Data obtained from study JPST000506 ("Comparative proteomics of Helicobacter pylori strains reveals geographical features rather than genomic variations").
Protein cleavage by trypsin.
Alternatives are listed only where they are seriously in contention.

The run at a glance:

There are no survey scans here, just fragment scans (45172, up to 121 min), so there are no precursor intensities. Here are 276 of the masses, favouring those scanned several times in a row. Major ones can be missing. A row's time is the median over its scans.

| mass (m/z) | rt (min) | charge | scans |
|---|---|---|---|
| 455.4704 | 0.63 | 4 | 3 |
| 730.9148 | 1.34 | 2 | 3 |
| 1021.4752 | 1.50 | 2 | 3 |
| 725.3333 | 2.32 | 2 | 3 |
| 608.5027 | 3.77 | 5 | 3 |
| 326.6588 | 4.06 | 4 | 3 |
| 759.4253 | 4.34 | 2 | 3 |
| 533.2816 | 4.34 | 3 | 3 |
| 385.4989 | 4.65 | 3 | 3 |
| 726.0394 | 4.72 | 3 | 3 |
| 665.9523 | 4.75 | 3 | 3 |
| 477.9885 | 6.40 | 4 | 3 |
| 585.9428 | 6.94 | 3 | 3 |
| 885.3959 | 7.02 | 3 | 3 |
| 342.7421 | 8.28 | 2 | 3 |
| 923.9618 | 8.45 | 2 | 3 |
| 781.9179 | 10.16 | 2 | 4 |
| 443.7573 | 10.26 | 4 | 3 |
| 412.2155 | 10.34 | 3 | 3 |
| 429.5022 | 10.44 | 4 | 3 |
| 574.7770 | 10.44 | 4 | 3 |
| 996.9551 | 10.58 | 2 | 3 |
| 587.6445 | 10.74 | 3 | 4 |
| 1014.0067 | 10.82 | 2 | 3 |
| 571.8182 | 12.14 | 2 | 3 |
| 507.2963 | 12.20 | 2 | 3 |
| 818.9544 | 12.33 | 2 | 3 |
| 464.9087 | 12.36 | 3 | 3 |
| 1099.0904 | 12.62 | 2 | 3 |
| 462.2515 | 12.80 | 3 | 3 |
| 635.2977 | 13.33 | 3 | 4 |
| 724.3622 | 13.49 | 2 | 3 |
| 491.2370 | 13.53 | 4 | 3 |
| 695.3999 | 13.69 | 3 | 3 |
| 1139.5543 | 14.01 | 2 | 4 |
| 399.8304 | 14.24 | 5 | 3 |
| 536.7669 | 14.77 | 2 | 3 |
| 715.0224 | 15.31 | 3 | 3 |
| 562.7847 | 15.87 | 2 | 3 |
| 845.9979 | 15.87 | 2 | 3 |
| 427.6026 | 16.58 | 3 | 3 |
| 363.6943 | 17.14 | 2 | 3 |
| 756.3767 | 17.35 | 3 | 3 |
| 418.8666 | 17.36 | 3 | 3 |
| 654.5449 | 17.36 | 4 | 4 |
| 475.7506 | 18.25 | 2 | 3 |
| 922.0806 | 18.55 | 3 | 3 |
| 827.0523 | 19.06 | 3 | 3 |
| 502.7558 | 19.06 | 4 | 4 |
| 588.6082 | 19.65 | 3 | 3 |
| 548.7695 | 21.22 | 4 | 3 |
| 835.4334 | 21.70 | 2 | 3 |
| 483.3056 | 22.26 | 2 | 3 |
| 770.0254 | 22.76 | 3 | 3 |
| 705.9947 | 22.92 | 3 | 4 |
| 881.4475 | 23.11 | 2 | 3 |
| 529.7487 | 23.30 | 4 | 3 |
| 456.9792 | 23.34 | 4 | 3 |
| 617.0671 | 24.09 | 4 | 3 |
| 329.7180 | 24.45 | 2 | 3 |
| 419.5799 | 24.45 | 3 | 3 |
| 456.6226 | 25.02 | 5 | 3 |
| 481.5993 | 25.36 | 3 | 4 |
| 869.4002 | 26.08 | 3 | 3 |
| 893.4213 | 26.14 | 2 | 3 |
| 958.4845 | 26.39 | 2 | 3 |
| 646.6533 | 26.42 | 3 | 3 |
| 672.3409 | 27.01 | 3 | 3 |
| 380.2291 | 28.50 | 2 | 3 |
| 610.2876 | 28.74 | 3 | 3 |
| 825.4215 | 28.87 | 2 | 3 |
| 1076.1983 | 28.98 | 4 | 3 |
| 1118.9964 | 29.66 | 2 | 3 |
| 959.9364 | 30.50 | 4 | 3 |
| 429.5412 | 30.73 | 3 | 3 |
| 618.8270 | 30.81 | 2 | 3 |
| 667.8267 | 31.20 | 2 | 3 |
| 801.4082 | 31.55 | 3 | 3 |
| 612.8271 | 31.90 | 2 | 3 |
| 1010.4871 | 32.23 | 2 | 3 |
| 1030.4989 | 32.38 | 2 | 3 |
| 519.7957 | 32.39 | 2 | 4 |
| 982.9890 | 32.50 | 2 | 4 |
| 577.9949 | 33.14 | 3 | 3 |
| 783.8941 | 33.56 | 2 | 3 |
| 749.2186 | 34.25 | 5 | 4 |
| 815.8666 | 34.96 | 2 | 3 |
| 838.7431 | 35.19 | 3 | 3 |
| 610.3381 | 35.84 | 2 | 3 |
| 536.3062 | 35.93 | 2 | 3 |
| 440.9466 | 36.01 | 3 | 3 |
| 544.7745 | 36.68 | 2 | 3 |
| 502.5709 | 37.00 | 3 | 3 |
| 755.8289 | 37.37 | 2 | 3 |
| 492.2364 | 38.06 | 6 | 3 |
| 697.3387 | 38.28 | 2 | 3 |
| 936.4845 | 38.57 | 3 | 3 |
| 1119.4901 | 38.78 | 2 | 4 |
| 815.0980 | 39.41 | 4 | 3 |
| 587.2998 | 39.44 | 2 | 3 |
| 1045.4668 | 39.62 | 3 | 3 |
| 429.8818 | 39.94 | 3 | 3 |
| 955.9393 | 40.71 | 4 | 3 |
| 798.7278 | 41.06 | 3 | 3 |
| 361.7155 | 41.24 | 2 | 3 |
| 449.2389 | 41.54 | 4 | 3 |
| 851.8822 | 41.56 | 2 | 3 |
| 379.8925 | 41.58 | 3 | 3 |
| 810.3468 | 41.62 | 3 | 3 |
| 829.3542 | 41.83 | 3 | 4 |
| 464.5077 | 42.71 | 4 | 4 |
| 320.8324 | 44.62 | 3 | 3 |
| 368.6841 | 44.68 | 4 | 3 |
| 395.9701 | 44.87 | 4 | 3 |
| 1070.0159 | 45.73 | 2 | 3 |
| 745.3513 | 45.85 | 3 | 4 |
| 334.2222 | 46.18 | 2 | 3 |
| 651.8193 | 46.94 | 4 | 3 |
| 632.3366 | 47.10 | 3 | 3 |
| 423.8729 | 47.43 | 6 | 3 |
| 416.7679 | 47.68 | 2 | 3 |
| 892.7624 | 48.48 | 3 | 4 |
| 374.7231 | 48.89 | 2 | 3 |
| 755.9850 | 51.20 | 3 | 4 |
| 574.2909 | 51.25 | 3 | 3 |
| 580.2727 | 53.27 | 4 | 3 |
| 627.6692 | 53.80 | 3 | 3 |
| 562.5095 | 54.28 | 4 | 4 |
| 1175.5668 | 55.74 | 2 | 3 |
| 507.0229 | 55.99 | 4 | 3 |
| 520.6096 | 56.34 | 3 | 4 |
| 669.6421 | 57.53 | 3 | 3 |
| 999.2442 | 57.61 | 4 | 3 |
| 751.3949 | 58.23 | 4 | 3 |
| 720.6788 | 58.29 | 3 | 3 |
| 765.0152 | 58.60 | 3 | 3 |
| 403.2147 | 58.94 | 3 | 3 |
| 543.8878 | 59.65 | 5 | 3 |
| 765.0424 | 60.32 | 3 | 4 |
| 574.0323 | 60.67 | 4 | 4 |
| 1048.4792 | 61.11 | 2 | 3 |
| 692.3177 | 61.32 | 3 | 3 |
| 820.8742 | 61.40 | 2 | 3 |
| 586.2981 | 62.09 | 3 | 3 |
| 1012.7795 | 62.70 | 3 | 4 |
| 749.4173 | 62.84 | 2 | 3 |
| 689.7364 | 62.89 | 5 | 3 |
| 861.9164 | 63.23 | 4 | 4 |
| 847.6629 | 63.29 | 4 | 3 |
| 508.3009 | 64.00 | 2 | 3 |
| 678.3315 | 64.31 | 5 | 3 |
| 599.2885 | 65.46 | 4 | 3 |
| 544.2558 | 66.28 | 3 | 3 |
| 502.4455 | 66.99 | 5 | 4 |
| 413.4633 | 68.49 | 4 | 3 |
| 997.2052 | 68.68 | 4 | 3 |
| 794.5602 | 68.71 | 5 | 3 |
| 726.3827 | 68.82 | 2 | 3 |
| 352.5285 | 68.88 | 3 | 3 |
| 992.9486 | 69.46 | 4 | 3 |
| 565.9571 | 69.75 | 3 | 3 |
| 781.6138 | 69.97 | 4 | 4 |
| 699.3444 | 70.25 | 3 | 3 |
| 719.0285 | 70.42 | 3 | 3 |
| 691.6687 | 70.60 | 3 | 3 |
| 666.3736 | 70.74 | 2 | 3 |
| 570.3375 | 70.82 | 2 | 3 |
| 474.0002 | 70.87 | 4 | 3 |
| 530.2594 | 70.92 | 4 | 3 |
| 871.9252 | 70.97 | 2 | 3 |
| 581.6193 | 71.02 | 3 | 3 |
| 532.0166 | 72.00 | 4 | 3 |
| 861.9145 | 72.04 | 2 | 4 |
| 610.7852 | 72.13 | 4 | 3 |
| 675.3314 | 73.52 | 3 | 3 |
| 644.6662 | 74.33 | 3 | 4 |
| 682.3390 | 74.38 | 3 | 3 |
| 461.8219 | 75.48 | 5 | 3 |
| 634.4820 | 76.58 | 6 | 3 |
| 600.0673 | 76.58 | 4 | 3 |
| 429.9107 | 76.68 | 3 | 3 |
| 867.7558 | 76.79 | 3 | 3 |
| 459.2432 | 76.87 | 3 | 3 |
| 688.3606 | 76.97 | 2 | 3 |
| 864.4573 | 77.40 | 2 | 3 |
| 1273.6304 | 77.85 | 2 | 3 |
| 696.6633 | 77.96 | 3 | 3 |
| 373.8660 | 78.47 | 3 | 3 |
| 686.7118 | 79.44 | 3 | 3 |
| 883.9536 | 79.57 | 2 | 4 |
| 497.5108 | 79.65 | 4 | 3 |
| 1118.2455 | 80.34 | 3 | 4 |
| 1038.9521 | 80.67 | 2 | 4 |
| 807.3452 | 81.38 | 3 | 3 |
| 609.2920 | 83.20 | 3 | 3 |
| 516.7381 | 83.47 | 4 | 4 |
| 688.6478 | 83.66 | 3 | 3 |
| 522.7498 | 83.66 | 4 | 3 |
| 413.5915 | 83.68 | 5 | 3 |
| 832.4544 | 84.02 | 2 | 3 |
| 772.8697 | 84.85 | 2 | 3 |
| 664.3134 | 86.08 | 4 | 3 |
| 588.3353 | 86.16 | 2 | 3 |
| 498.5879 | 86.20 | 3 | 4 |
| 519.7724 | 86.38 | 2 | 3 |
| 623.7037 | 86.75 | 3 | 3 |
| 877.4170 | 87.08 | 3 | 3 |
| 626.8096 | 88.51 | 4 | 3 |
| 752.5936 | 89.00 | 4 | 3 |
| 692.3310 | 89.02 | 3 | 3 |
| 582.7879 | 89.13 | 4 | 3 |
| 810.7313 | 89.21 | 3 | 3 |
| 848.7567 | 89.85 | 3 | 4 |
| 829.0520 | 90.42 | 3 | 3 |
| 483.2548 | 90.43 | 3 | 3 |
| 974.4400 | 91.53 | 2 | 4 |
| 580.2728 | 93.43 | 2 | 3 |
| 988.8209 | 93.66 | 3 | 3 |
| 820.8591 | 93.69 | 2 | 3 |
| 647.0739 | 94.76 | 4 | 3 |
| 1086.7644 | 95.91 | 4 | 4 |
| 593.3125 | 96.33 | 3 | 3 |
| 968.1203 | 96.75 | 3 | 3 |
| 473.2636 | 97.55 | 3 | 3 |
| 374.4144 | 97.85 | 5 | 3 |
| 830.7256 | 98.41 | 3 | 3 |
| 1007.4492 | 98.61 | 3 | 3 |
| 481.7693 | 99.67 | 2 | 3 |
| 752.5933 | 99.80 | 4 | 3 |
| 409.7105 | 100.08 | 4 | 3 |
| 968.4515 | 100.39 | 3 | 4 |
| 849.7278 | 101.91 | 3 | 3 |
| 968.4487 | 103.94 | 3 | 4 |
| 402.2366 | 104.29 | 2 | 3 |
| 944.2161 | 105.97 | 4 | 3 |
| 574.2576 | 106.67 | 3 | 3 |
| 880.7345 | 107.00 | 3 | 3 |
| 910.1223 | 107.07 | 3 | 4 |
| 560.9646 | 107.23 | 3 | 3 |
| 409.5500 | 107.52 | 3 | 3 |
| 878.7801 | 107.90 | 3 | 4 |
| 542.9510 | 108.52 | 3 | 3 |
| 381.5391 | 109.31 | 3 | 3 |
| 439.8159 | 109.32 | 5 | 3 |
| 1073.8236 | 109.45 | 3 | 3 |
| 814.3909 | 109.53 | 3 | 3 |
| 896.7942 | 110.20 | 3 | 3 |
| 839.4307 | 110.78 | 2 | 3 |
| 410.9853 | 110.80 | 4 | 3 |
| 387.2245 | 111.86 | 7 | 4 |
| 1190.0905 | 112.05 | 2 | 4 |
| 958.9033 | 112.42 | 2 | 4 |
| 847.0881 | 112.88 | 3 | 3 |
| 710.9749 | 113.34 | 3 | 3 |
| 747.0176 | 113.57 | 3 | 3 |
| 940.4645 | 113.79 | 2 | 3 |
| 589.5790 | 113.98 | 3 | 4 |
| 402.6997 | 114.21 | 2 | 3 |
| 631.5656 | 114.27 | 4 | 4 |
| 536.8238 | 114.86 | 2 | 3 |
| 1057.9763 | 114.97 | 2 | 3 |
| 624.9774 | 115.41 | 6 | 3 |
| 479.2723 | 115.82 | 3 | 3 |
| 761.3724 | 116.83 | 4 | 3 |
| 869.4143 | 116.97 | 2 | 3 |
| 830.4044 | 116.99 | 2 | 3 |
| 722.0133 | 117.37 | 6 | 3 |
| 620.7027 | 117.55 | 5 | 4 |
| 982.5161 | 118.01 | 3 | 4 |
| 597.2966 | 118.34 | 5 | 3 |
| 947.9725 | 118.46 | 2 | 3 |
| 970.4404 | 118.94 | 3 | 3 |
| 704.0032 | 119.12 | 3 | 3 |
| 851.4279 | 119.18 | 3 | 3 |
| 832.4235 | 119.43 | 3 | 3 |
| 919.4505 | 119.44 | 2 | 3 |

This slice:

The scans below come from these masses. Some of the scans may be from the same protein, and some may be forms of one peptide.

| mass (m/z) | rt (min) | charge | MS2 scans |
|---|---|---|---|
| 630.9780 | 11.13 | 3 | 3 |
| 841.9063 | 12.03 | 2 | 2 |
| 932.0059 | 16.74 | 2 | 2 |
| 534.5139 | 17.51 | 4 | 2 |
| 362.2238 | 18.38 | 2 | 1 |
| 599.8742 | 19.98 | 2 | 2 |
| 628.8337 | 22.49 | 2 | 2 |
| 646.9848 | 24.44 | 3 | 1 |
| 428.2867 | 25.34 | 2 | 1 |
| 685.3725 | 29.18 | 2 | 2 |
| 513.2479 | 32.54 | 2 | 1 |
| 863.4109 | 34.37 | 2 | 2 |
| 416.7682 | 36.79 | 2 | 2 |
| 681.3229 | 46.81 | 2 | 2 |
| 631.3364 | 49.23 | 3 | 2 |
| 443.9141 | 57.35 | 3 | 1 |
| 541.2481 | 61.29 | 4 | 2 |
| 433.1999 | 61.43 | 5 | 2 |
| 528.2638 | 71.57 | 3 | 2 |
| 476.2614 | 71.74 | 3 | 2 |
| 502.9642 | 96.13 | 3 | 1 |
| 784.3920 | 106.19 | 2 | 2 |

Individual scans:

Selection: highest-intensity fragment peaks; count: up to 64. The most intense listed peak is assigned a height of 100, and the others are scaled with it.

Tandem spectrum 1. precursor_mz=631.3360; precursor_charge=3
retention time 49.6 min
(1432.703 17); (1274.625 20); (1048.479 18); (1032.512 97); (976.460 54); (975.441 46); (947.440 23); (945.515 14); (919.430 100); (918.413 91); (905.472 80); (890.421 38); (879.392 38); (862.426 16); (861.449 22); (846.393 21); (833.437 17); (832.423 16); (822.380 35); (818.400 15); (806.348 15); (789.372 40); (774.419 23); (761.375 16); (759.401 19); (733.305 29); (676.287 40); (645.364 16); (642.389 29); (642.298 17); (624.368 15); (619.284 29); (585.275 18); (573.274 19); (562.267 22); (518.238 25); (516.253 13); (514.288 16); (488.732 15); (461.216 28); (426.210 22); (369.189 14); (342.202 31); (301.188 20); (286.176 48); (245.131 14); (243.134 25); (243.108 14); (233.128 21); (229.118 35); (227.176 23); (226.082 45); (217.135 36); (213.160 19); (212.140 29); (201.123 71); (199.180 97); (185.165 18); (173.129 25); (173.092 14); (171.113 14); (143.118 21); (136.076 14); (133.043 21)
What it could be:
#1 IIDRFESNGLEVIAM(+57.02)K (prob. 35%)
From: Nucleoside diphosphate kinase (ndk, A0A3S3CJ94), if the peptide is right
Fragment matches: {"a2": 199.180, "b2": 227.176, "b3": 342.202, "b5": 645.364, "b6": 774.419, "y14 2+": 833.437, "b7": 861.449, "b9": 1032.512, "b11": 1274.625}

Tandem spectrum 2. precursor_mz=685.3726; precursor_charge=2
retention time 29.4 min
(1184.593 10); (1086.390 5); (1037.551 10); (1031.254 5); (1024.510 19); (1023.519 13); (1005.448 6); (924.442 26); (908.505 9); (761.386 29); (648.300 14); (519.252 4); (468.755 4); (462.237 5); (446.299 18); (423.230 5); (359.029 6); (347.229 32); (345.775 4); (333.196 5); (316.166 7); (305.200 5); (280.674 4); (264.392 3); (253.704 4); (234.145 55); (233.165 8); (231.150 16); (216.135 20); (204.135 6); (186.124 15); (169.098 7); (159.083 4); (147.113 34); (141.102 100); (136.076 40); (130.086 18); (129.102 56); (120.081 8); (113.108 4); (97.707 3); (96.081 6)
What it could be:
#1 (+57.02)-KFEGEIYVLSK (prob. 60%)
#2 K(+57.02)FEGEIYVLSK (prob. 25%)
From: Elongation factor Tu (tuf, P56003)
Fragment matches (top candidate): {"F immonium": 120.081, "y1-H2O": 129.102, "y1-NH3": 130.086, "Y immonium": 136.076, "y1": 147.113, "b1": 186.124, "y2-H2O": 216.135, "y2": 234.145, "a2": 305.200, "b2-NH3": 316.166, "b2": 333.196, "y3": 347.229, "y4": 446.299, "b3": 462.237, "b4": 519.252, "b5": 648.300, "b6": 761.386, "y8": 908.505, "b7": 924.442, "b8": 1023.519, "y9": 1037.551, "y10": 1184.593}

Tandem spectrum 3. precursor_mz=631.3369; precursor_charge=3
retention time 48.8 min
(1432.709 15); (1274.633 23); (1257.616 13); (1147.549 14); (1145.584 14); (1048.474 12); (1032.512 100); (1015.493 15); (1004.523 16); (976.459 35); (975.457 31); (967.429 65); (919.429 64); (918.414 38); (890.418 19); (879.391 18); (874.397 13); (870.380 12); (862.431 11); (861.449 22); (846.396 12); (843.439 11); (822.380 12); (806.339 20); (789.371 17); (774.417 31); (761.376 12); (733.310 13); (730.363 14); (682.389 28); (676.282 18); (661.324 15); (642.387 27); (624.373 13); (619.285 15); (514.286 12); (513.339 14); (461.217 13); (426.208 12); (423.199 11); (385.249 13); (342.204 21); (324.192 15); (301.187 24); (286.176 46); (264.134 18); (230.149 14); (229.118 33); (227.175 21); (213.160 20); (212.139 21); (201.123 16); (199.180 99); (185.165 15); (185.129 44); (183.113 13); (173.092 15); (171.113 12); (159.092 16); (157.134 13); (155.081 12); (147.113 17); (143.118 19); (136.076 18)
What it could be:
#1 IIDRFESNGLEVIAM(+57.02)K (prob. 65%)
#2 IIDRFESNGLE(+57.02)VIAMK (prob. 5%)
From: Nucleoside diphosphate kinase (ndk, A0A3S3CJ94), if the peptide is right
Fragment matches (top candidate): {"y1": 147.113, "a2": 199.180, "b2": 227.175, "b3-H2O": 324.192, "b3": 342.204, "b6": 774.417, "b7-H2O": 843.439, "b7": 861.449, "a9": 1004.523, "b9-NH3": 1015.493, "b9": 1032.512, "b10": 1145.584, "b11-NH3": 1257.616, "b11": 1274.633}

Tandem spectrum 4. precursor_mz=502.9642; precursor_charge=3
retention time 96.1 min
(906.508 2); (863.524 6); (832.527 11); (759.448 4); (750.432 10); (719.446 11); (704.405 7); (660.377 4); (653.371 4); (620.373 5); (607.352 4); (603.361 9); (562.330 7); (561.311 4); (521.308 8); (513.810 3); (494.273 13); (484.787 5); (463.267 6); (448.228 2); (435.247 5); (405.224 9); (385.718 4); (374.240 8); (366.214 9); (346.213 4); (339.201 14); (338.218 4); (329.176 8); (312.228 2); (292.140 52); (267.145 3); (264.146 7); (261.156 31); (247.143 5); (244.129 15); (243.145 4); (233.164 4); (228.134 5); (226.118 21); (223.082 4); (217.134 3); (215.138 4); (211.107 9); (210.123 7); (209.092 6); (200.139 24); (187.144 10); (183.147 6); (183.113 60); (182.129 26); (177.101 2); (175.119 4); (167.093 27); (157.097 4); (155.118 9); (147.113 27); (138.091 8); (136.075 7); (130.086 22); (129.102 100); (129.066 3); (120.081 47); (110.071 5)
What it could be:
#1 QVGVPH(+57.02)IVVFLNK (prob. 90%)
From: Elongation factor Tu (tuf, P56003)
Fragment matches: {"H immonium": 110.071, "F immonium": 120.081, "y1-H2O": 129.102, "y1-NH3": 130.086, "y1": 147.113, "a2": 200.139, "b2-H2O": 210.123, "b2-NH3": 211.107, "b2": 228.134, "y2-H2O": 243.145, "y2-NH3": 244.129, "y2": 261.156, "b3-H2O": 267.145, "IVV internal": 312.228, "b6-H2O 2+": 329.176, "VVF internal": 346.213, "b4-H2O": 366.214, "y3": 374.240, "b7-H2O 2+": 385.718, "PH(+57.02)I internal": 405.224, "b8-H2O 2+": 435.247, "GVPH(+57.02) internal": 448.228, "b5-H2O": 463.267, "b9-H2O 2+": 484.787, "y8 2+": 513.810, "y4": 521.308, "y9 2+": 562.330, "PH(+57.02)IVV internal": 603.361, "y5": 620.373, "y6": 719.446, "PH(+57.02)IVVF internal": 750.432, "y7": 832.527}

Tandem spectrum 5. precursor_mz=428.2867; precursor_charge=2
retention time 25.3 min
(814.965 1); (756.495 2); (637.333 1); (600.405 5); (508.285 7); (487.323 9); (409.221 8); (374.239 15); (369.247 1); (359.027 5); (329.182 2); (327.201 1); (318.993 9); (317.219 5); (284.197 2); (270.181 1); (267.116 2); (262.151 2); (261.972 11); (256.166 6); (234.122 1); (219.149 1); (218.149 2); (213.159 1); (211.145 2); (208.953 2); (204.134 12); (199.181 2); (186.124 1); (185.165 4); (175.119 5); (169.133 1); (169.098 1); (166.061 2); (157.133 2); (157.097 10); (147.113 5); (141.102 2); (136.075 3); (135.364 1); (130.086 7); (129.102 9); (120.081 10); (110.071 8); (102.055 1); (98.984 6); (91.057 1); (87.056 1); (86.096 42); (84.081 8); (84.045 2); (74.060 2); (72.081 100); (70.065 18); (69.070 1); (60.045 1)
What it could be:
#1 ALAIIIGGK (prob. 50%)
#2 ALAILIGGK (prob. 50%)
From: Putative glucose/galactose transporter (gluP, O25788)
Fragment matches (top candidate): {"K-NH3 immonium": 84.081, "L/I immonium": 86.096, "y1-H2O": 129.102, "y1-NH3": 130.086, "y1": 147.113, "a2": 157.133, "y2-H2O": 186.124, "y2": 204.134, "b3": 256.166, "IIG internal": 284.197, "b4": 369.247, "y4": 374.239, "y5": 487.323, "y6": 600.405}

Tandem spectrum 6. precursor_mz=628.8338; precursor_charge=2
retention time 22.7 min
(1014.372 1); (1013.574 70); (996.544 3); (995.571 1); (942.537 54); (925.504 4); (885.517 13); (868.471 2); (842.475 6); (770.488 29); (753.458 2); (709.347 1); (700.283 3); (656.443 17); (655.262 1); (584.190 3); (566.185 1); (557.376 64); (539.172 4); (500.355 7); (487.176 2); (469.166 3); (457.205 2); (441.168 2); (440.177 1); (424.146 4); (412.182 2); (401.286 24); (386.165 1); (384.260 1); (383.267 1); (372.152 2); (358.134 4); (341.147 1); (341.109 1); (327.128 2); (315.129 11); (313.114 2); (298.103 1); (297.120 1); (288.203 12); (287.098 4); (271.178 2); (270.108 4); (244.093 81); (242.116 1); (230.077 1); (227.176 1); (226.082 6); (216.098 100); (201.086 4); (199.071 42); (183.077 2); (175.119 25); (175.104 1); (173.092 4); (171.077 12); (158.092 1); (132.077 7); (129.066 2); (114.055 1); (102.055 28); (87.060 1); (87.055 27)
What it could be:
#1 GE(+57.02)AGDNVGVLLR (prob. 40%)
#2 (+57.02)-GEAGDNVGVLLR (prob. 25%)
From: Elongation factor Tu (tuf, P56003), if the peptide is right
Fragment matches (top candidate): {"N immonium": 87.055, "AG internal": 129.066, "y1-NH3": 158.092, "y1": 175.119, "a2": 216.098, "b2-H2O": 226.082, "LL internal": 227.176, "DN internal": 230.077, "b2": 244.093, "y2-NH3": 271.178, "GDN internal": 287.098, "y2": 288.203, "b3-H2O": 297.120, "b3": 315.129, "AGDN internal": 358.134, "b4": 372.152, "GVLL internal": 383.267, "y3-NH3": 384.260, "GDNV internal": 386.165, "y3": 401.286, "b5-H2O": 469.166, "b5": 487.176, "y4": 500.355, "y5": 557.376, "b6-NH3": 584.190, "y6": 656.443, "b7": 700.283, "y7-NH3": 753.458, "y7": 770.488, "y8": 885.517, "y9-NH3": 925.504, "y9": 942.537, "y10-H2O": 995.571, "y10-NH3": 996.544, "y10": 1013.574}

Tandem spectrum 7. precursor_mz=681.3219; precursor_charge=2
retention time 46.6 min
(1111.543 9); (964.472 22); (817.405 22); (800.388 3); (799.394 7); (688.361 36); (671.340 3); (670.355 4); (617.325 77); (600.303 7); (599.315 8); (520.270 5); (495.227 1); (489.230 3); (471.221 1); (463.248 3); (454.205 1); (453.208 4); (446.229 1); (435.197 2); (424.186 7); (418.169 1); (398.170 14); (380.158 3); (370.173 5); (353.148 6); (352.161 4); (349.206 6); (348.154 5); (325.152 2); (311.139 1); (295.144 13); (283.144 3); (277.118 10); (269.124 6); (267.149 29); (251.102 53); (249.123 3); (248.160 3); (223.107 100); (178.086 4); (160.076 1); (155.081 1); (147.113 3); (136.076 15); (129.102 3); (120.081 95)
What it could be:
#1 SYFFEAPGNTTK (prob. 99%)
From: Branched-chain-amino-acid aminotransferase (ilvE, A0AB74KR46)
Fragment matches: {"F immonium": 120.081, "y1-H2O": 129.102, "Y immonium": 136.076, "y1": 147.113, "PG internal": 155.081, "a2": 223.107, "y2": 248.160, "FE-CO internal": 249.123, "b2": 251.102, "FF-CO internal": 267.149, "PGN internal": 269.124, "FE internal": 277.118, "YF-CO internal": 283.144, "FF internal": 295.144, "YF internal": 311.139, "FEA internal": 348.154, "y3": 349.206, "a3": 370.173, "b3-H2O": 380.158, "b3": 398.170, "FFE internal": 424.186, "y4-NH3": 446.229, "y4": 463.248, "PGNTT internal": 471.221, "FFEA internal": 495.227, "y5": 520.270, "y6-H2O": 599.315, "y6-NH3": 600.303, "y6": 617.325, "y7-H2O": 670.355, "y7-NH3": 671.340, "y7": 688.361, "y8-H2O": 799.394, "y8-H2O iso1": 800.388, "y8": 817.405, "y9": 964.472, "y10": 1111.543}

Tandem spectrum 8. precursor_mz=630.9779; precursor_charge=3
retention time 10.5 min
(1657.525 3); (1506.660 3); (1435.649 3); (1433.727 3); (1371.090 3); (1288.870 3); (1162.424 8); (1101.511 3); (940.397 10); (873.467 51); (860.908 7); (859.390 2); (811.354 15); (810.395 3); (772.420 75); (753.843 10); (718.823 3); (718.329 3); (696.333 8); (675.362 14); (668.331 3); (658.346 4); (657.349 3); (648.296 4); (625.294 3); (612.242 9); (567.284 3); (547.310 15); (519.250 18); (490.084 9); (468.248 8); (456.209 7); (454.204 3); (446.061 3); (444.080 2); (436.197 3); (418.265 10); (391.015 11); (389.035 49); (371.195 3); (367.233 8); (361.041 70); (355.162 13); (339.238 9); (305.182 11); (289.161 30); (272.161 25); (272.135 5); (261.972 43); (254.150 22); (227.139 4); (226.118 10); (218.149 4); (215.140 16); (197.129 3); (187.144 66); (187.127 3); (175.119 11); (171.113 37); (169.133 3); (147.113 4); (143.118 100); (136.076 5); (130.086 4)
What it could be:
#1 GITIATSH(+57.02)IEYETENR (prob. 70%)
From: Elongation factor Tu (tuf, P56003), if the peptide is right
Fragment matches: {"Y immonium": 136.076, "a2": 143.118, "b2": 171.113, "y1": 175.119, "b3-H2O": 254.150, "y2-NH3": 272.135, "b3": 272.161, "y2": 289.161, "b4-H2O": 367.233, "ATSH(+57.02) internal": 454.204, "y4": 519.250, "p-NH3 3+": 625.294, "y5": 648.296, "y11 2+": 718.329, "y11 2+ iso1": 718.823, "y12 2+": 753.843, "y13 2+": 810.395, "y6": 811.354, "y14 2+": 860.908, "y7": 940.397, "y11": 1435.649, "y12": 1506.660}

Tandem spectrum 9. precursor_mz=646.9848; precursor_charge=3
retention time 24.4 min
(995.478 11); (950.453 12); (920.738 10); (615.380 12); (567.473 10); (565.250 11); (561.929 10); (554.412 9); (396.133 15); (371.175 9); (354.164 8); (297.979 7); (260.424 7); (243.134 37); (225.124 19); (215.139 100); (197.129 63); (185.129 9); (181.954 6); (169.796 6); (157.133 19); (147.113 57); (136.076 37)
What it could be: no reliable match

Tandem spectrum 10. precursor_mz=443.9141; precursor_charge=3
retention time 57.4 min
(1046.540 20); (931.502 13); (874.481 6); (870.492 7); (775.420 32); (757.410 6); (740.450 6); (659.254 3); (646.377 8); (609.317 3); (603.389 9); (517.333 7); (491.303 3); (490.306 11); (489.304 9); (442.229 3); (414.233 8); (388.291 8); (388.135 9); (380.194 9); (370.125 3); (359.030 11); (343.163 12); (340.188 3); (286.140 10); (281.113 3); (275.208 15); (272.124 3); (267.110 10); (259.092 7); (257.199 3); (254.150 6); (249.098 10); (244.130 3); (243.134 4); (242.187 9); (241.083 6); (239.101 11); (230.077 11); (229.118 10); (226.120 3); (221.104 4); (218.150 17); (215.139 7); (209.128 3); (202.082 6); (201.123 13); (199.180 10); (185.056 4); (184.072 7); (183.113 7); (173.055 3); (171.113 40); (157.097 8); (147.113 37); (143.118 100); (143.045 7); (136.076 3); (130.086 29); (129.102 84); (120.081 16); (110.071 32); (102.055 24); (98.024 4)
What it could be:
#1 IGLDGVEEELKK (prob. 99%)
From: Histidine--tRNA ligase (hisS, P56455) (or a close relative)
Fragment matches: {"E immonium": 102.055, "y1-H2O": 129.102, "y1-NH3": 130.086, "a2": 143.118, "y1": 147.113, "GV internal": 157.097, "b2": 171.113, "DG internal": 173.055, "LD-CO internal": 201.123, "EL-CO internal": 215.139, "LD internal": 229.118, "EE-H2O internal": 241.083, "LK internal": 242.187, "EL internal": 243.134, "y2-H2O": 257.199, "EE internal": 259.092, "DGV internal": 272.124, "y2": 275.208, "GLD internal": 286.140, "GLDG internal": 343.163, "EEE-H2O internal": 370.125, "EEE internal": 388.135, "y3": 388.291, "y4": 517.333, "y5": 646.377, "y6-H2O": 757.410, "y6": 775.420, "y7": 874.481, "y8": 931.502, "y9": 1046.540}

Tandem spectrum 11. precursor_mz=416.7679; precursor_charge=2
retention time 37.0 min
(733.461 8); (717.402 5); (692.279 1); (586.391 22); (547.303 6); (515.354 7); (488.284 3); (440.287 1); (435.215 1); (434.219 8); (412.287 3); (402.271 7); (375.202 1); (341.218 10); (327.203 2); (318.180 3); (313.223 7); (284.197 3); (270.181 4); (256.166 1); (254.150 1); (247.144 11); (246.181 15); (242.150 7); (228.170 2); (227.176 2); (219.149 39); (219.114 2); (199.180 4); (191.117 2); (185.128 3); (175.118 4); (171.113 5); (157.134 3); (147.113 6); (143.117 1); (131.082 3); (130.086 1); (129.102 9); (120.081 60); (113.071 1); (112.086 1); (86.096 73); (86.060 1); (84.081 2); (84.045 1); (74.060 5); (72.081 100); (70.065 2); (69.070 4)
What it could be:
#1 VFALGVVK (prob. 99%)
From: Thiaminase II (B0X41_05355, A0AB36KBK7)
Fragment matches: {"V immonium": 72.081, "K-NH3 immonium": 84.081, "L/I immonium": 86.096, "F immonium": 120.081, "y1-H2O": 129.102, "y1-NH3": 130.086, "LG-CO internal": 143.117, "y1": 147.113, "AL-CO internal": 157.134, "LG internal": 171.113, "AL internal": 185.128, "FA-CO internal": 191.117, "FA internal": 219.114, "a2": 219.149, "y2-H2O": 228.170, "ALG internal": 242.150, "y2": 246.181, "b2": 247.144, "GVV internal": 256.166, "LGV internal": 270.181, "b3": 318.180, "ALGV internal": 341.218, "y4": 402.271, "b5": 488.284, "y5": 515.354, "y6": 586.391, "y7": 733.461}

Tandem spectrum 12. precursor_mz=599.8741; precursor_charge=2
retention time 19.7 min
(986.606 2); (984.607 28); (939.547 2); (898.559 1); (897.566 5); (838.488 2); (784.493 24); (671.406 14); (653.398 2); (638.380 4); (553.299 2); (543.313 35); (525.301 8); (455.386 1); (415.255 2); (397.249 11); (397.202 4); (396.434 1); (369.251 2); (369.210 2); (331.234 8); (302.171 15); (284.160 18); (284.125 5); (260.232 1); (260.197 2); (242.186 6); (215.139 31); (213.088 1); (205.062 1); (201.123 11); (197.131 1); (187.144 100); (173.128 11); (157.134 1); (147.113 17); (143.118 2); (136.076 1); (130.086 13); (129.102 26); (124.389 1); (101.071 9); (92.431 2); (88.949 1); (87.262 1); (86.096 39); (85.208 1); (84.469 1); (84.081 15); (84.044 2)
What it could be:
#1 TLSIIKPDALK (prob. 99%)
From: Nucleoside diphosphate kinase (ndk, A0A3S3CJ94)
Fragment matches: {"K-NH3 immonium": 84.081, "L/I immonium": 86.096, "y1-H2O": 129.102, "y1-NH3": 130.086, "y1": 147.113, "LS-CO internal": 173.128, "a2": 187.144, "b2-H2O": 197.131, "LS internal": 201.123, "PD internal": 213.088, "b2": 215.139, "y2-H2O": 242.186, "y2": 260.197, "PDA internal": 284.125, "b3-H2O": 284.160, "b3": 302.171, "y3": 331.234, "PDAL internal": 397.202, "b4": 415.255, "y5-H2O": 525.301, "y5": 543.313, "y6-H2O": 653.398, "y6": 671.406, "y7": 784.493, "b9": 939.547, "y9": 984.607}

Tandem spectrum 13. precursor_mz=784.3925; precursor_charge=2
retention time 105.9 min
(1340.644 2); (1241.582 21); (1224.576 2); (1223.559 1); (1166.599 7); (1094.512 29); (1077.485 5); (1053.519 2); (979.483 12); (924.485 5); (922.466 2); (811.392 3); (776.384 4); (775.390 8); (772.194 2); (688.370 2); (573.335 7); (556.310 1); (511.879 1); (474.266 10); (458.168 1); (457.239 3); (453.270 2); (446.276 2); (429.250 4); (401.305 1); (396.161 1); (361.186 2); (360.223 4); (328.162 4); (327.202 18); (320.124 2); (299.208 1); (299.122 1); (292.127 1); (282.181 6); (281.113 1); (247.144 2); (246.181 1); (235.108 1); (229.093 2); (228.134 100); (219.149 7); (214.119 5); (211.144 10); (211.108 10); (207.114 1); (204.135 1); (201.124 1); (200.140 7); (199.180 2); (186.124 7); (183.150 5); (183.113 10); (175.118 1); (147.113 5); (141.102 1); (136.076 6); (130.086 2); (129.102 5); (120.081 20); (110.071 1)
What it could be:
#1 LNVFN(+0.98)GFSDVNNVK (prob. 90%)
From: TolC family protein (B0X41_04860, A0AB36KC97)
Fragment matches: {"F immonium": 120.081, "y1-H2O": 129.102, "y1-NH3": 130.086, "y1": 147.113, "NV-CO internal": 186.124, "a2": 200.140, "FS-CO internal": 207.114, "b2-NH3": 211.108, "NV internal": 214.119, "VF-CO internal": 219.149, "b2": 228.134, "NN internal": 229.093, "FS internal": 235.108, "y2": 246.181, "VF internal": 247.144, "GFS internal": 292.127, "a3": 299.208, "FN(+0.98)G internal": 320.124, "b3": 327.202, "VNN internal": 328.162, "y3": 360.223, "NVF internal": 361.186, "a4": 446.276, "b4-NH3": 457.239, "b4": 474.266, "y5-NH3": 556.310, "y5": 573.335, "y6": 688.370, "y7": 775.390, "y7 iso1": 776.384, "y8": 922.466, "y9": 979.483, "b10-NH3": 1077.485, "b10": 1094.512, "y11-H2O": 1223.559, "y11": 1241.582, "y12": 1340.644}

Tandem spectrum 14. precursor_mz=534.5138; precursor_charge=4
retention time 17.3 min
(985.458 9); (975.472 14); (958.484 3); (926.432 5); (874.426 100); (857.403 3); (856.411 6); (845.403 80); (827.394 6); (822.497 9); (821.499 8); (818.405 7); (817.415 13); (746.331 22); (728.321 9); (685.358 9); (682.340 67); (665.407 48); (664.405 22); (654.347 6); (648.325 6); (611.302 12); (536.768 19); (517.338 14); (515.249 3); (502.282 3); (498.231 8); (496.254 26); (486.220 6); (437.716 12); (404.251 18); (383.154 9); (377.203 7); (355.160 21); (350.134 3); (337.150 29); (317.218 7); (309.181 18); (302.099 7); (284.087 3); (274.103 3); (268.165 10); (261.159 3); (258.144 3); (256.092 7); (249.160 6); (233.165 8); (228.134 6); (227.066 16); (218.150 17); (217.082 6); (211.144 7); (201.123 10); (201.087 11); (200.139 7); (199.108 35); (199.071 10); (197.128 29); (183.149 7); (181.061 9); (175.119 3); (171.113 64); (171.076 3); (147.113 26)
What it could be:
#1 (+57.02)-LMAEVDAYIPTPERDTEK (prob. 35%)
From: Elongation factor Tu (tuf, P56003), if the peptide is right
Fragment matches: {"y1": 147.113, "b1": 171.113, "y2-H2O": 258.144, "DAY internal": 350.134, "y3": 377.203, "y7 2+": 437.716, "PERD internal": 498.231, "y9 2+": 536.768, "y5": 648.325, "PERDTE internal": 728.321, "y7-H2O": 856.411, "y7-NH3": 857.403, "y7": 874.426, "y8": 975.472}

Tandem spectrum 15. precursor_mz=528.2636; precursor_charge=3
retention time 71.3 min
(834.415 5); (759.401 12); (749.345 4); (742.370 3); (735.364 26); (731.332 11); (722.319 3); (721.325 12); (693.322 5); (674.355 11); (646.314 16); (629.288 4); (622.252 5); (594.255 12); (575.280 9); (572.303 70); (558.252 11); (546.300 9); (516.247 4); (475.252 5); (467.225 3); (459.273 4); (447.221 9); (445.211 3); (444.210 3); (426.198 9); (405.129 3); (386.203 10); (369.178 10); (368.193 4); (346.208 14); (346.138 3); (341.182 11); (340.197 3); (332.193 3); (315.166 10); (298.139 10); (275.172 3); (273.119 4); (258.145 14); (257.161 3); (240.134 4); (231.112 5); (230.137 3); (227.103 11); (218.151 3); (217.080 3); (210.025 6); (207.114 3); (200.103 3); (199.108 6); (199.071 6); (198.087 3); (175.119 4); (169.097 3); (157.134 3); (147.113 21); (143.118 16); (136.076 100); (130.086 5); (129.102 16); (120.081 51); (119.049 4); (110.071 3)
What it could be:
#1 QSGIFSEVYPEAQK (prob. 99%)
From: Histidine--tRNA ligase (hisS, P56455)
Fragment matches: {"F immonium": 120.081, "y1-H2O": 129.102, "y1-NH3": 130.086, "Y immonium": 136.076, "y1": 147.113, "b2-H2O": 198.087, "b2-NH3": 199.071, "PE-CO internal": 199.108, "AQ internal": 200.103, "SE internal": 217.080, "PE internal": 227.103, "y2-H2O": 257.161, "y2-NH3": 258.145, "b3": 273.119, "y2": 275.172, "PEA internal": 298.139, "y3": 346.208, "y6 2+": 368.193, "b4-NH3": 369.178, "b4": 386.203, "PEAQ internal": 426.198, "y4": 475.252, "b5-NH3": 516.247, "y5": 572.303, "b7-H2O": 731.332, "y6": 735.364, "b7": 749.345}

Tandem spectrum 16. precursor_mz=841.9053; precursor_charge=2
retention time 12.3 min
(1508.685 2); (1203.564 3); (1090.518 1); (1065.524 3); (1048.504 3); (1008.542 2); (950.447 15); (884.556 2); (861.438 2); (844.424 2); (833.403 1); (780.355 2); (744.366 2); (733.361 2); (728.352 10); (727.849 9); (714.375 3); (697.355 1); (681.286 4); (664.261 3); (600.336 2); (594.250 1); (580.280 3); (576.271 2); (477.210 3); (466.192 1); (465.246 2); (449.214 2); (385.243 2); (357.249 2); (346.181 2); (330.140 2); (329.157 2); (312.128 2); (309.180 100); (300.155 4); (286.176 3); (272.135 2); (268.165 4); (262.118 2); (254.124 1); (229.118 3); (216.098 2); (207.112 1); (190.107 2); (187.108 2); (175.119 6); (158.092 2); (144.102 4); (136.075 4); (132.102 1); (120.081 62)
What it could be:
#1 LDAYNRPSWAYGNR (prob. 90%)
From: Hydrogenase 1 small subunit (HGK51_03100, A0ABD7CBW3)
Fragment matches: {"Y immonium": 136.075, "y1-NH3": 158.092, "y1": 175.119, "b2": 229.118, "y2-NH3": 272.135, "b3": 300.155, "y3-NH3": 329.157, "y3": 346.181, "y5": 580.280, "y12 2+": 727.849, "y12 2+ iso1": 728.352, "b6": 733.361, "y8": 950.447, "y10-NH3": 1203.564, "b13": 1508.685}

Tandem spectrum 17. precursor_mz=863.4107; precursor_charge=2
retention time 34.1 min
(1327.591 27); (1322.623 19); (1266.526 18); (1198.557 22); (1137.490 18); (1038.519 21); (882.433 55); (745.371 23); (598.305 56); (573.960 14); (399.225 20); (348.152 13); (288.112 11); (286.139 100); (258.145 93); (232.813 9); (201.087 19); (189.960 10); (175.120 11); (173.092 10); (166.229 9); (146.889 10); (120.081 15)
What it could be:
#1 (+57.02)-DLLEC(+57.02)GVHFGHQTR (prob. 65%)
#2 D(+57.02)LLEC(+57.02)GVHFGHQTR (prob. 10%)
From: Small ribosomal subunit protein uS2 (rpsB, P56009), if the peptide is right
Fragment matches (top candidate): {"F immonium": 120.081, "y1": 175.120, "a2": 258.145, "b2": 286.139, "b3": 399.225, "y5": 598.305, "y6": 745.371, "y7": 882.433, "y9": 1038.519, "y10": 1198.557, "y11": 1327.591}

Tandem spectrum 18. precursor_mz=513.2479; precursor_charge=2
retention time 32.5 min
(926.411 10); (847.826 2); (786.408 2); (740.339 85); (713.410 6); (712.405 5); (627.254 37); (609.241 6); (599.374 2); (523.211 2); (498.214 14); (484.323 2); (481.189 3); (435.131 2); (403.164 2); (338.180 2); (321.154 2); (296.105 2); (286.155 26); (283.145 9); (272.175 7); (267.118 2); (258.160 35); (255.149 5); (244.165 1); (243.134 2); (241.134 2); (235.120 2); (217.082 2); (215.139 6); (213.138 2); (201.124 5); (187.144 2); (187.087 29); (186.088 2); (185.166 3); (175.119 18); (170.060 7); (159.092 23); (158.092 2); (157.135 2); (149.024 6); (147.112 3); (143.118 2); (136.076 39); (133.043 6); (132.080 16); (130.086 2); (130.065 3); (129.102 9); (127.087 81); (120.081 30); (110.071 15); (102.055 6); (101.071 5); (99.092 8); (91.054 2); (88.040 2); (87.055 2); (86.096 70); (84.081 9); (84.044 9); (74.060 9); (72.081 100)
What it could be:
#1 VWLEC(+57.02)YR (prob. 50%)
#2 VWIEC(+57.02)YR (prob. 50%)
From: Methyltransferase (BCM300_01574, A0A238GXM0)
Fragment matches (top candidate): {"V immonium": 72.081, "E-H2O immonium": 84.044, "L/I immonium": 86.096, "E immonium": 102.055, "C(cam) immonium": 133.043, "Y immonium": 136.076, "y1-NH3": 158.092, "W immonium": 159.092, "y1": 175.119, "LE-CO internal": 215.139, "LE internal": 243.134, "a2": 258.160, "b2": 286.155, "y2-NH3": 321.154, "y2": 338.180, "LEC(+57.02) internal": 403.164, "y3-NH3": 481.189, "y3": 498.214, "y4-H2O": 609.241, "y4": 627.254, "y5": 740.339, "y6": 926.411}

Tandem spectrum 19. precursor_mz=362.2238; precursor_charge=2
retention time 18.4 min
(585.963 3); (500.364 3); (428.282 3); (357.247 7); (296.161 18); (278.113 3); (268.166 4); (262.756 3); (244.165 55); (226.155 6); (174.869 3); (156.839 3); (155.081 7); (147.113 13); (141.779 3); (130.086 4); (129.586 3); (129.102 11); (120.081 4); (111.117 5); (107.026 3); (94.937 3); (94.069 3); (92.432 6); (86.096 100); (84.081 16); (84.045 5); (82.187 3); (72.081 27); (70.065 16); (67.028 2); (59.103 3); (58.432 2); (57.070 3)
What it could be:
#1 (-17.03)-QALAIPK (prob. 85%)
From: Pantothenate synthetase (panC, A0A496JG87)
Fragment matches: {"P immonium": 70.065, "a1": 84.045, "K-NH3 immonium": 84.081, "L/I immonium": 86.096, "y1-H2O": 129.102, "y1-NH3": 130.086, "y1": 147.113, "a2": 155.081, "y2-H2O": 226.155, "y2": 244.165, "a3": 268.166, "b3": 296.161, "y3": 357.247, "y4": 428.282}

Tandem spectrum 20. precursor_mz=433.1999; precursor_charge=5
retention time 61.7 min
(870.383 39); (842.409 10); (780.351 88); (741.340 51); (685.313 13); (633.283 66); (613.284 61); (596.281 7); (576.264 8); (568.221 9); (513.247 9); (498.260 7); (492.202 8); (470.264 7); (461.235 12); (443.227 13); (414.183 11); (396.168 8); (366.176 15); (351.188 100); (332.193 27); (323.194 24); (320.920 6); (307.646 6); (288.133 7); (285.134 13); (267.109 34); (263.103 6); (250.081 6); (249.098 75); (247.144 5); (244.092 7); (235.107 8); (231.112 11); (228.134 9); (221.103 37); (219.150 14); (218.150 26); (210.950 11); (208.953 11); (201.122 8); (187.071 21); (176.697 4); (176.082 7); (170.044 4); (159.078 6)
What it could be:
#1 RGHFDAGEFVEHFGDENAK (prob. 99%)
From: Hydrogenase 1 small subunit (HGK51_03100, A0ABD7CBW3)
Fragment matches: {"DA-CO internal": 159.078, "DA internal": 187.071, "y2-NH3": 201.122, "y2": 218.150, "FV-CO internal": 219.150, "FD-CO internal": 235.107, "EN internal": 244.092, "FV internal": 247.144, "EH-H2O internal": 249.098, "FD internal": 263.103, "EH internal": 267.109, "HF internal": 285.134, "a3": 323.194, "y3": 332.193, "b3": 351.188, "VEH internal": 366.176, "EHF-H2O internal": 396.168, "EHF internal": 414.183, "y4-H2O": 443.227, "y4": 461.235, "a4": 470.264, "b4": 498.260, "FVEH internal": 513.247, "y5": 576.264, "b5": 613.284, "y6": 633.283, "b7": 741.340, "y7": 780.351, "b8": 870.383}

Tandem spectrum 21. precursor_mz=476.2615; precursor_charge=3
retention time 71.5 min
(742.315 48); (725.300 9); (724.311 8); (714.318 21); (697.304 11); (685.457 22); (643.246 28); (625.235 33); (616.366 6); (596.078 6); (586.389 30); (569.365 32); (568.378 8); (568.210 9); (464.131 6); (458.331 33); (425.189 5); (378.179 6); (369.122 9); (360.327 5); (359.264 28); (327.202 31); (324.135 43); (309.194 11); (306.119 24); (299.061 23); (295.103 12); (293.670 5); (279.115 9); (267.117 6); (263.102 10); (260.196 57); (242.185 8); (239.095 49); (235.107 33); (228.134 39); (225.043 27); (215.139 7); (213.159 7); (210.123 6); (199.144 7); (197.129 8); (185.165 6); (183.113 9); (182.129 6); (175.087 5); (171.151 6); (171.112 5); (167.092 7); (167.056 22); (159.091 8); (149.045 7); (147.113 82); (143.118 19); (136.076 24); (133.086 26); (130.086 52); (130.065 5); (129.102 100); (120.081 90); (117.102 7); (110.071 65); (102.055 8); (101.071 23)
What it could be:
#1 EGHFDGVVQVVLK (prob. 99%)
From: a variant or close relative of Pantothenate synthetase (panC, A0A496JG87)
Fragment matches: {"Q immonium": 101.071, "a1": 102.055, "H immonium": 110.071, "F immonium": 120.081, "y1-H2O": 129.102, "y1-NH3": 130.086, "y1": 147.113, "VV-CO internal": 171.151, "VL-CO internal": 185.165, "VV internal": 199.144, "VL internal": 213.159, "VQ internal": 228.134, "FD-CO internal": 235.107, "y2-H2O": 242.185, "y2": 260.196, "FD internal": 263.102, "b3-H2O": 306.119, "b3": 324.135, "VVQ internal": 327.202, "y3": 359.264, "y4": 458.331, "b5-H2O": 568.210, "y5-NH3": 569.365, "y5": 586.389, "b6-H2O": 625.235, "b6": 643.246, "y6": 685.457, "a7": 714.318, "b7-H2O": 724.311, "b7": 742.315}

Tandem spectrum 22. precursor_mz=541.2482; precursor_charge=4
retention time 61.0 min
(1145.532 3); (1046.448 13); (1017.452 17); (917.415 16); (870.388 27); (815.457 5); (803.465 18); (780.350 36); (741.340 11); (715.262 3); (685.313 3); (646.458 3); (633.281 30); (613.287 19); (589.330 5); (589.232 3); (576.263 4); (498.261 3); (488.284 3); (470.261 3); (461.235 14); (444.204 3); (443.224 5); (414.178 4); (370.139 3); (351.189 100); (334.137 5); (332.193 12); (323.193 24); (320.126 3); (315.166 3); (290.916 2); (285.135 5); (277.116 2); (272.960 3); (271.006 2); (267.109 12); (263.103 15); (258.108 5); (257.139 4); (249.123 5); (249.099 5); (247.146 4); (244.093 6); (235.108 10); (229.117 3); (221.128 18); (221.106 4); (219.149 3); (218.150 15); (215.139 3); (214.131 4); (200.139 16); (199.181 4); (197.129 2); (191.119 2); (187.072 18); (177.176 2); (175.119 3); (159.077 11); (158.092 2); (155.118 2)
The same neutral mass as scan 20, at another charge. The peaks in common include scan 20's b7, b8, y2, y3, y4, y5, y6 and y7.
What it could be:
#1 RGHFDAGEFVEHFGDENAK (prob. 99%)
From: Hydrogenase 1 small subunit (HGK51_03100, A0ABD7CBW3)
Fragment matches: {"DA-CO internal": 159.077, "DA internal": 187.072, "y2-H2O": 200.139, "b2": 214.131, "y2": 218.150, "FV-CO internal": 219.149, "VE internal": 229.117, "FD-CO internal": 235.108, "EN internal": 244.093, "FV internal": 247.146, "EH-H2O internal": 249.099, "EF-CO internal": 249.123, "HF-CO internal": 257.139, "AGE internal": 258.108, "FD internal": 263.103, "EH internal": 267.109, "EF internal": 277.116, "HF internal": 285.135, "y3-NH3": 315.166, "FGD internal": 320.126, "a3": 323.193, "y3": 332.193, "FDA internal": 334.137, "b3": 351.189, "EHF internal": 414.178, "y4-H2O": 443.224, "y4-NH3": 444.204, "y4": 461.235, "a4": 470.261, "b4": 498.261, "y5": 576.263, "b5": 613.287, "y6": 633.281, "b7": 741.340, "y7": 780.350, "b8": 870.388, "y8": 917.415, "b9": 1017.452, "y9": 1046.448, "y10": 1145.532}

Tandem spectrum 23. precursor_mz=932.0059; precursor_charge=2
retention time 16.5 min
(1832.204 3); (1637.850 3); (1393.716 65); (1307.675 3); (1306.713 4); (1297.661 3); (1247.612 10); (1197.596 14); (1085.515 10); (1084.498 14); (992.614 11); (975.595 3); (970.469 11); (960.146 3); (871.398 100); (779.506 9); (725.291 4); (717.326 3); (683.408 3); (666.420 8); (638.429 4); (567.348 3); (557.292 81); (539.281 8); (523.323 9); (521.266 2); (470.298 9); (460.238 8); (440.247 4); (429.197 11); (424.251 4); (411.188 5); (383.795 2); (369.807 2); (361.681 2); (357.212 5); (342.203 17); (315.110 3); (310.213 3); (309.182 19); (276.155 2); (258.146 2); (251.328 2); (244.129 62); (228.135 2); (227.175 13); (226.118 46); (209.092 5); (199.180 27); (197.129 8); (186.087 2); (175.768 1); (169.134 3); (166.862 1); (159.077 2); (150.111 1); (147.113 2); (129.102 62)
What it could be:
#1 IIDKPVINVPGC(+57.02)PPSEK (prob. 99%)
From: Hydrogenase 1 small subunit (HGK51_03100, A0ABD7CBW3)
Fragment matches: {"y1-H2O": 129.102, "y1": 147.113, "PV-CO internal": 169.134, "PV internal": 197.129, "a2": 199.180, "b2": 227.175, "IN internal": 228.135, "DK internal": 244.129, "y2-H2O": 258.146, "y2": 276.155, "PVI internal": 310.213, "PGC(+57.02) internal": 315.110, "b3": 342.203, "IDK internal": 357.212, "PPSE internal": 411.188, "PVIN internal": 424.251, "DKPV internal": 440.247, "y4": 460.238, "b4": 470.298, "PVINV internal": 523.323, "y5-H2O": 539.281, "y5": 557.292, "b5": 567.348, "a6": 638.429, "b6": 666.420, "y6": 717.326, "b7": 779.506, "y8": 871.398, "y9": 970.469, "b9-NH3": 975.595, "b9": 992.614, "y10": 1084.498, "y10 iso1": 1085.515, "y11": 1197.596, "b12": 1306.713, "y13": 1393.716}

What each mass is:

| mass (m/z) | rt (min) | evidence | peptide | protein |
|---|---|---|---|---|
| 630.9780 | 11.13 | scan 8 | GITIATSH(+57.02)IEYETENR (uncertain) | tuf, if the peptide is right |
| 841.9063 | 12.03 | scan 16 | LDAYNRPSWAYGNR | Hydrogenase 1 small subunit (A0ABD7CBW3) |
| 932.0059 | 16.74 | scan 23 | IIDKPVINVPGC(+57.02)PPSEK | Hydrogenase 1 small subunit (A0ABD7CBW3) |
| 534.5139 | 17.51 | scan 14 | (+57.02)-LMAEVDAYIPTPERDTEK (only a guess) | tuf, if the peptide is right |
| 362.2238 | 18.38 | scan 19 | (-17.03)-QALAIPK | panC |
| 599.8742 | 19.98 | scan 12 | TLSIIKPDALK | ndk |
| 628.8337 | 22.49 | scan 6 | GE(+57.02)AGDNVGVLLR (only a guess) | tuf, if the peptide is right |
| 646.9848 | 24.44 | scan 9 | unknown | - |
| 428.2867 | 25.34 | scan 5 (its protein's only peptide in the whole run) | ALAIIIGGK (I or L uncertain) | gluP (rests on one peptide) |
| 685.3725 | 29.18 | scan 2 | (+57.02)-KFEGEIYVLSK (site uncertain) | tuf |
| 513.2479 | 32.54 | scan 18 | VWLEC(+57.02)YR (I or L uncertain) | Methyltransferase (A0A238GXM0) |
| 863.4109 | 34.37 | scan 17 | (+57.02)-DLLEC(+57.02)GVHFGHQTR (uncertain) | rpsB, if the peptide is right |
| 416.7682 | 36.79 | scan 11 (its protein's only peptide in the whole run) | VFALGVVK | Thiaminase II (A0AB36KBK7) (rests on one peptide) |
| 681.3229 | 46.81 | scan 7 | SYFFEAPGNTTK | ilvE |
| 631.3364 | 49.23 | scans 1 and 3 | IIDRFESNGLEVIAM(+57.02)K (uncertain) | ndk, if the peptide is right |
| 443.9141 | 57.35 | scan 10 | IGLDGVEEELKK | hisS (or a close relative) |
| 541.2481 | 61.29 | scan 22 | RGHFDAGEFVEHFGDENAK | Hydrogenase 1 small subunit (A0ABD7CBW3) |
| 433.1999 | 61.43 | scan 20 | RGHFDAGEFVEHFGDENAK | Hydrogenase 1 small subunit (A0ABD7CBW3) |
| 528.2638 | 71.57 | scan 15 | QSGIFSEVYPEAQK | hisS |
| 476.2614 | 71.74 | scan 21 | EGHFDGVVQVVLK | a variant or close relative of panC |
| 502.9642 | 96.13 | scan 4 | QVGVPH(+57.02)IVVFLNK | tuf |
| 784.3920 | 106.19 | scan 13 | LNVFN(+0.98)GFSDVNNVK | TolC family protein (A0AB36KC97) |

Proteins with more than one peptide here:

- Scans 2 and 4: 2 peptides of Elongation factor Tu (tuf, P56003). These scans cover residues 125-137 and 309-319 of its 399 residues. Scans 6, 8 and 14 may belong here too.
- Scans 10 and 15: 2 peptides of Histidine--tRNA ligase (hisS, P56455). These scans cover residues 191-202 and 370-383 of its 442 residues. 1 of the peptides could also come from a close relative.
- Scans 16, 20, 22 and 23: 3 peptides of Hydrogenase 1 small subunit (HGK51_03100, A0ABD7CBW3). These scans cover residues 207-223, 241-254 and 262-280 of its 384 residues.
- Scans 19 and 21: 2 peptides of Pantothenate synthetase (panC, A0A496JG87) or of its close relatives.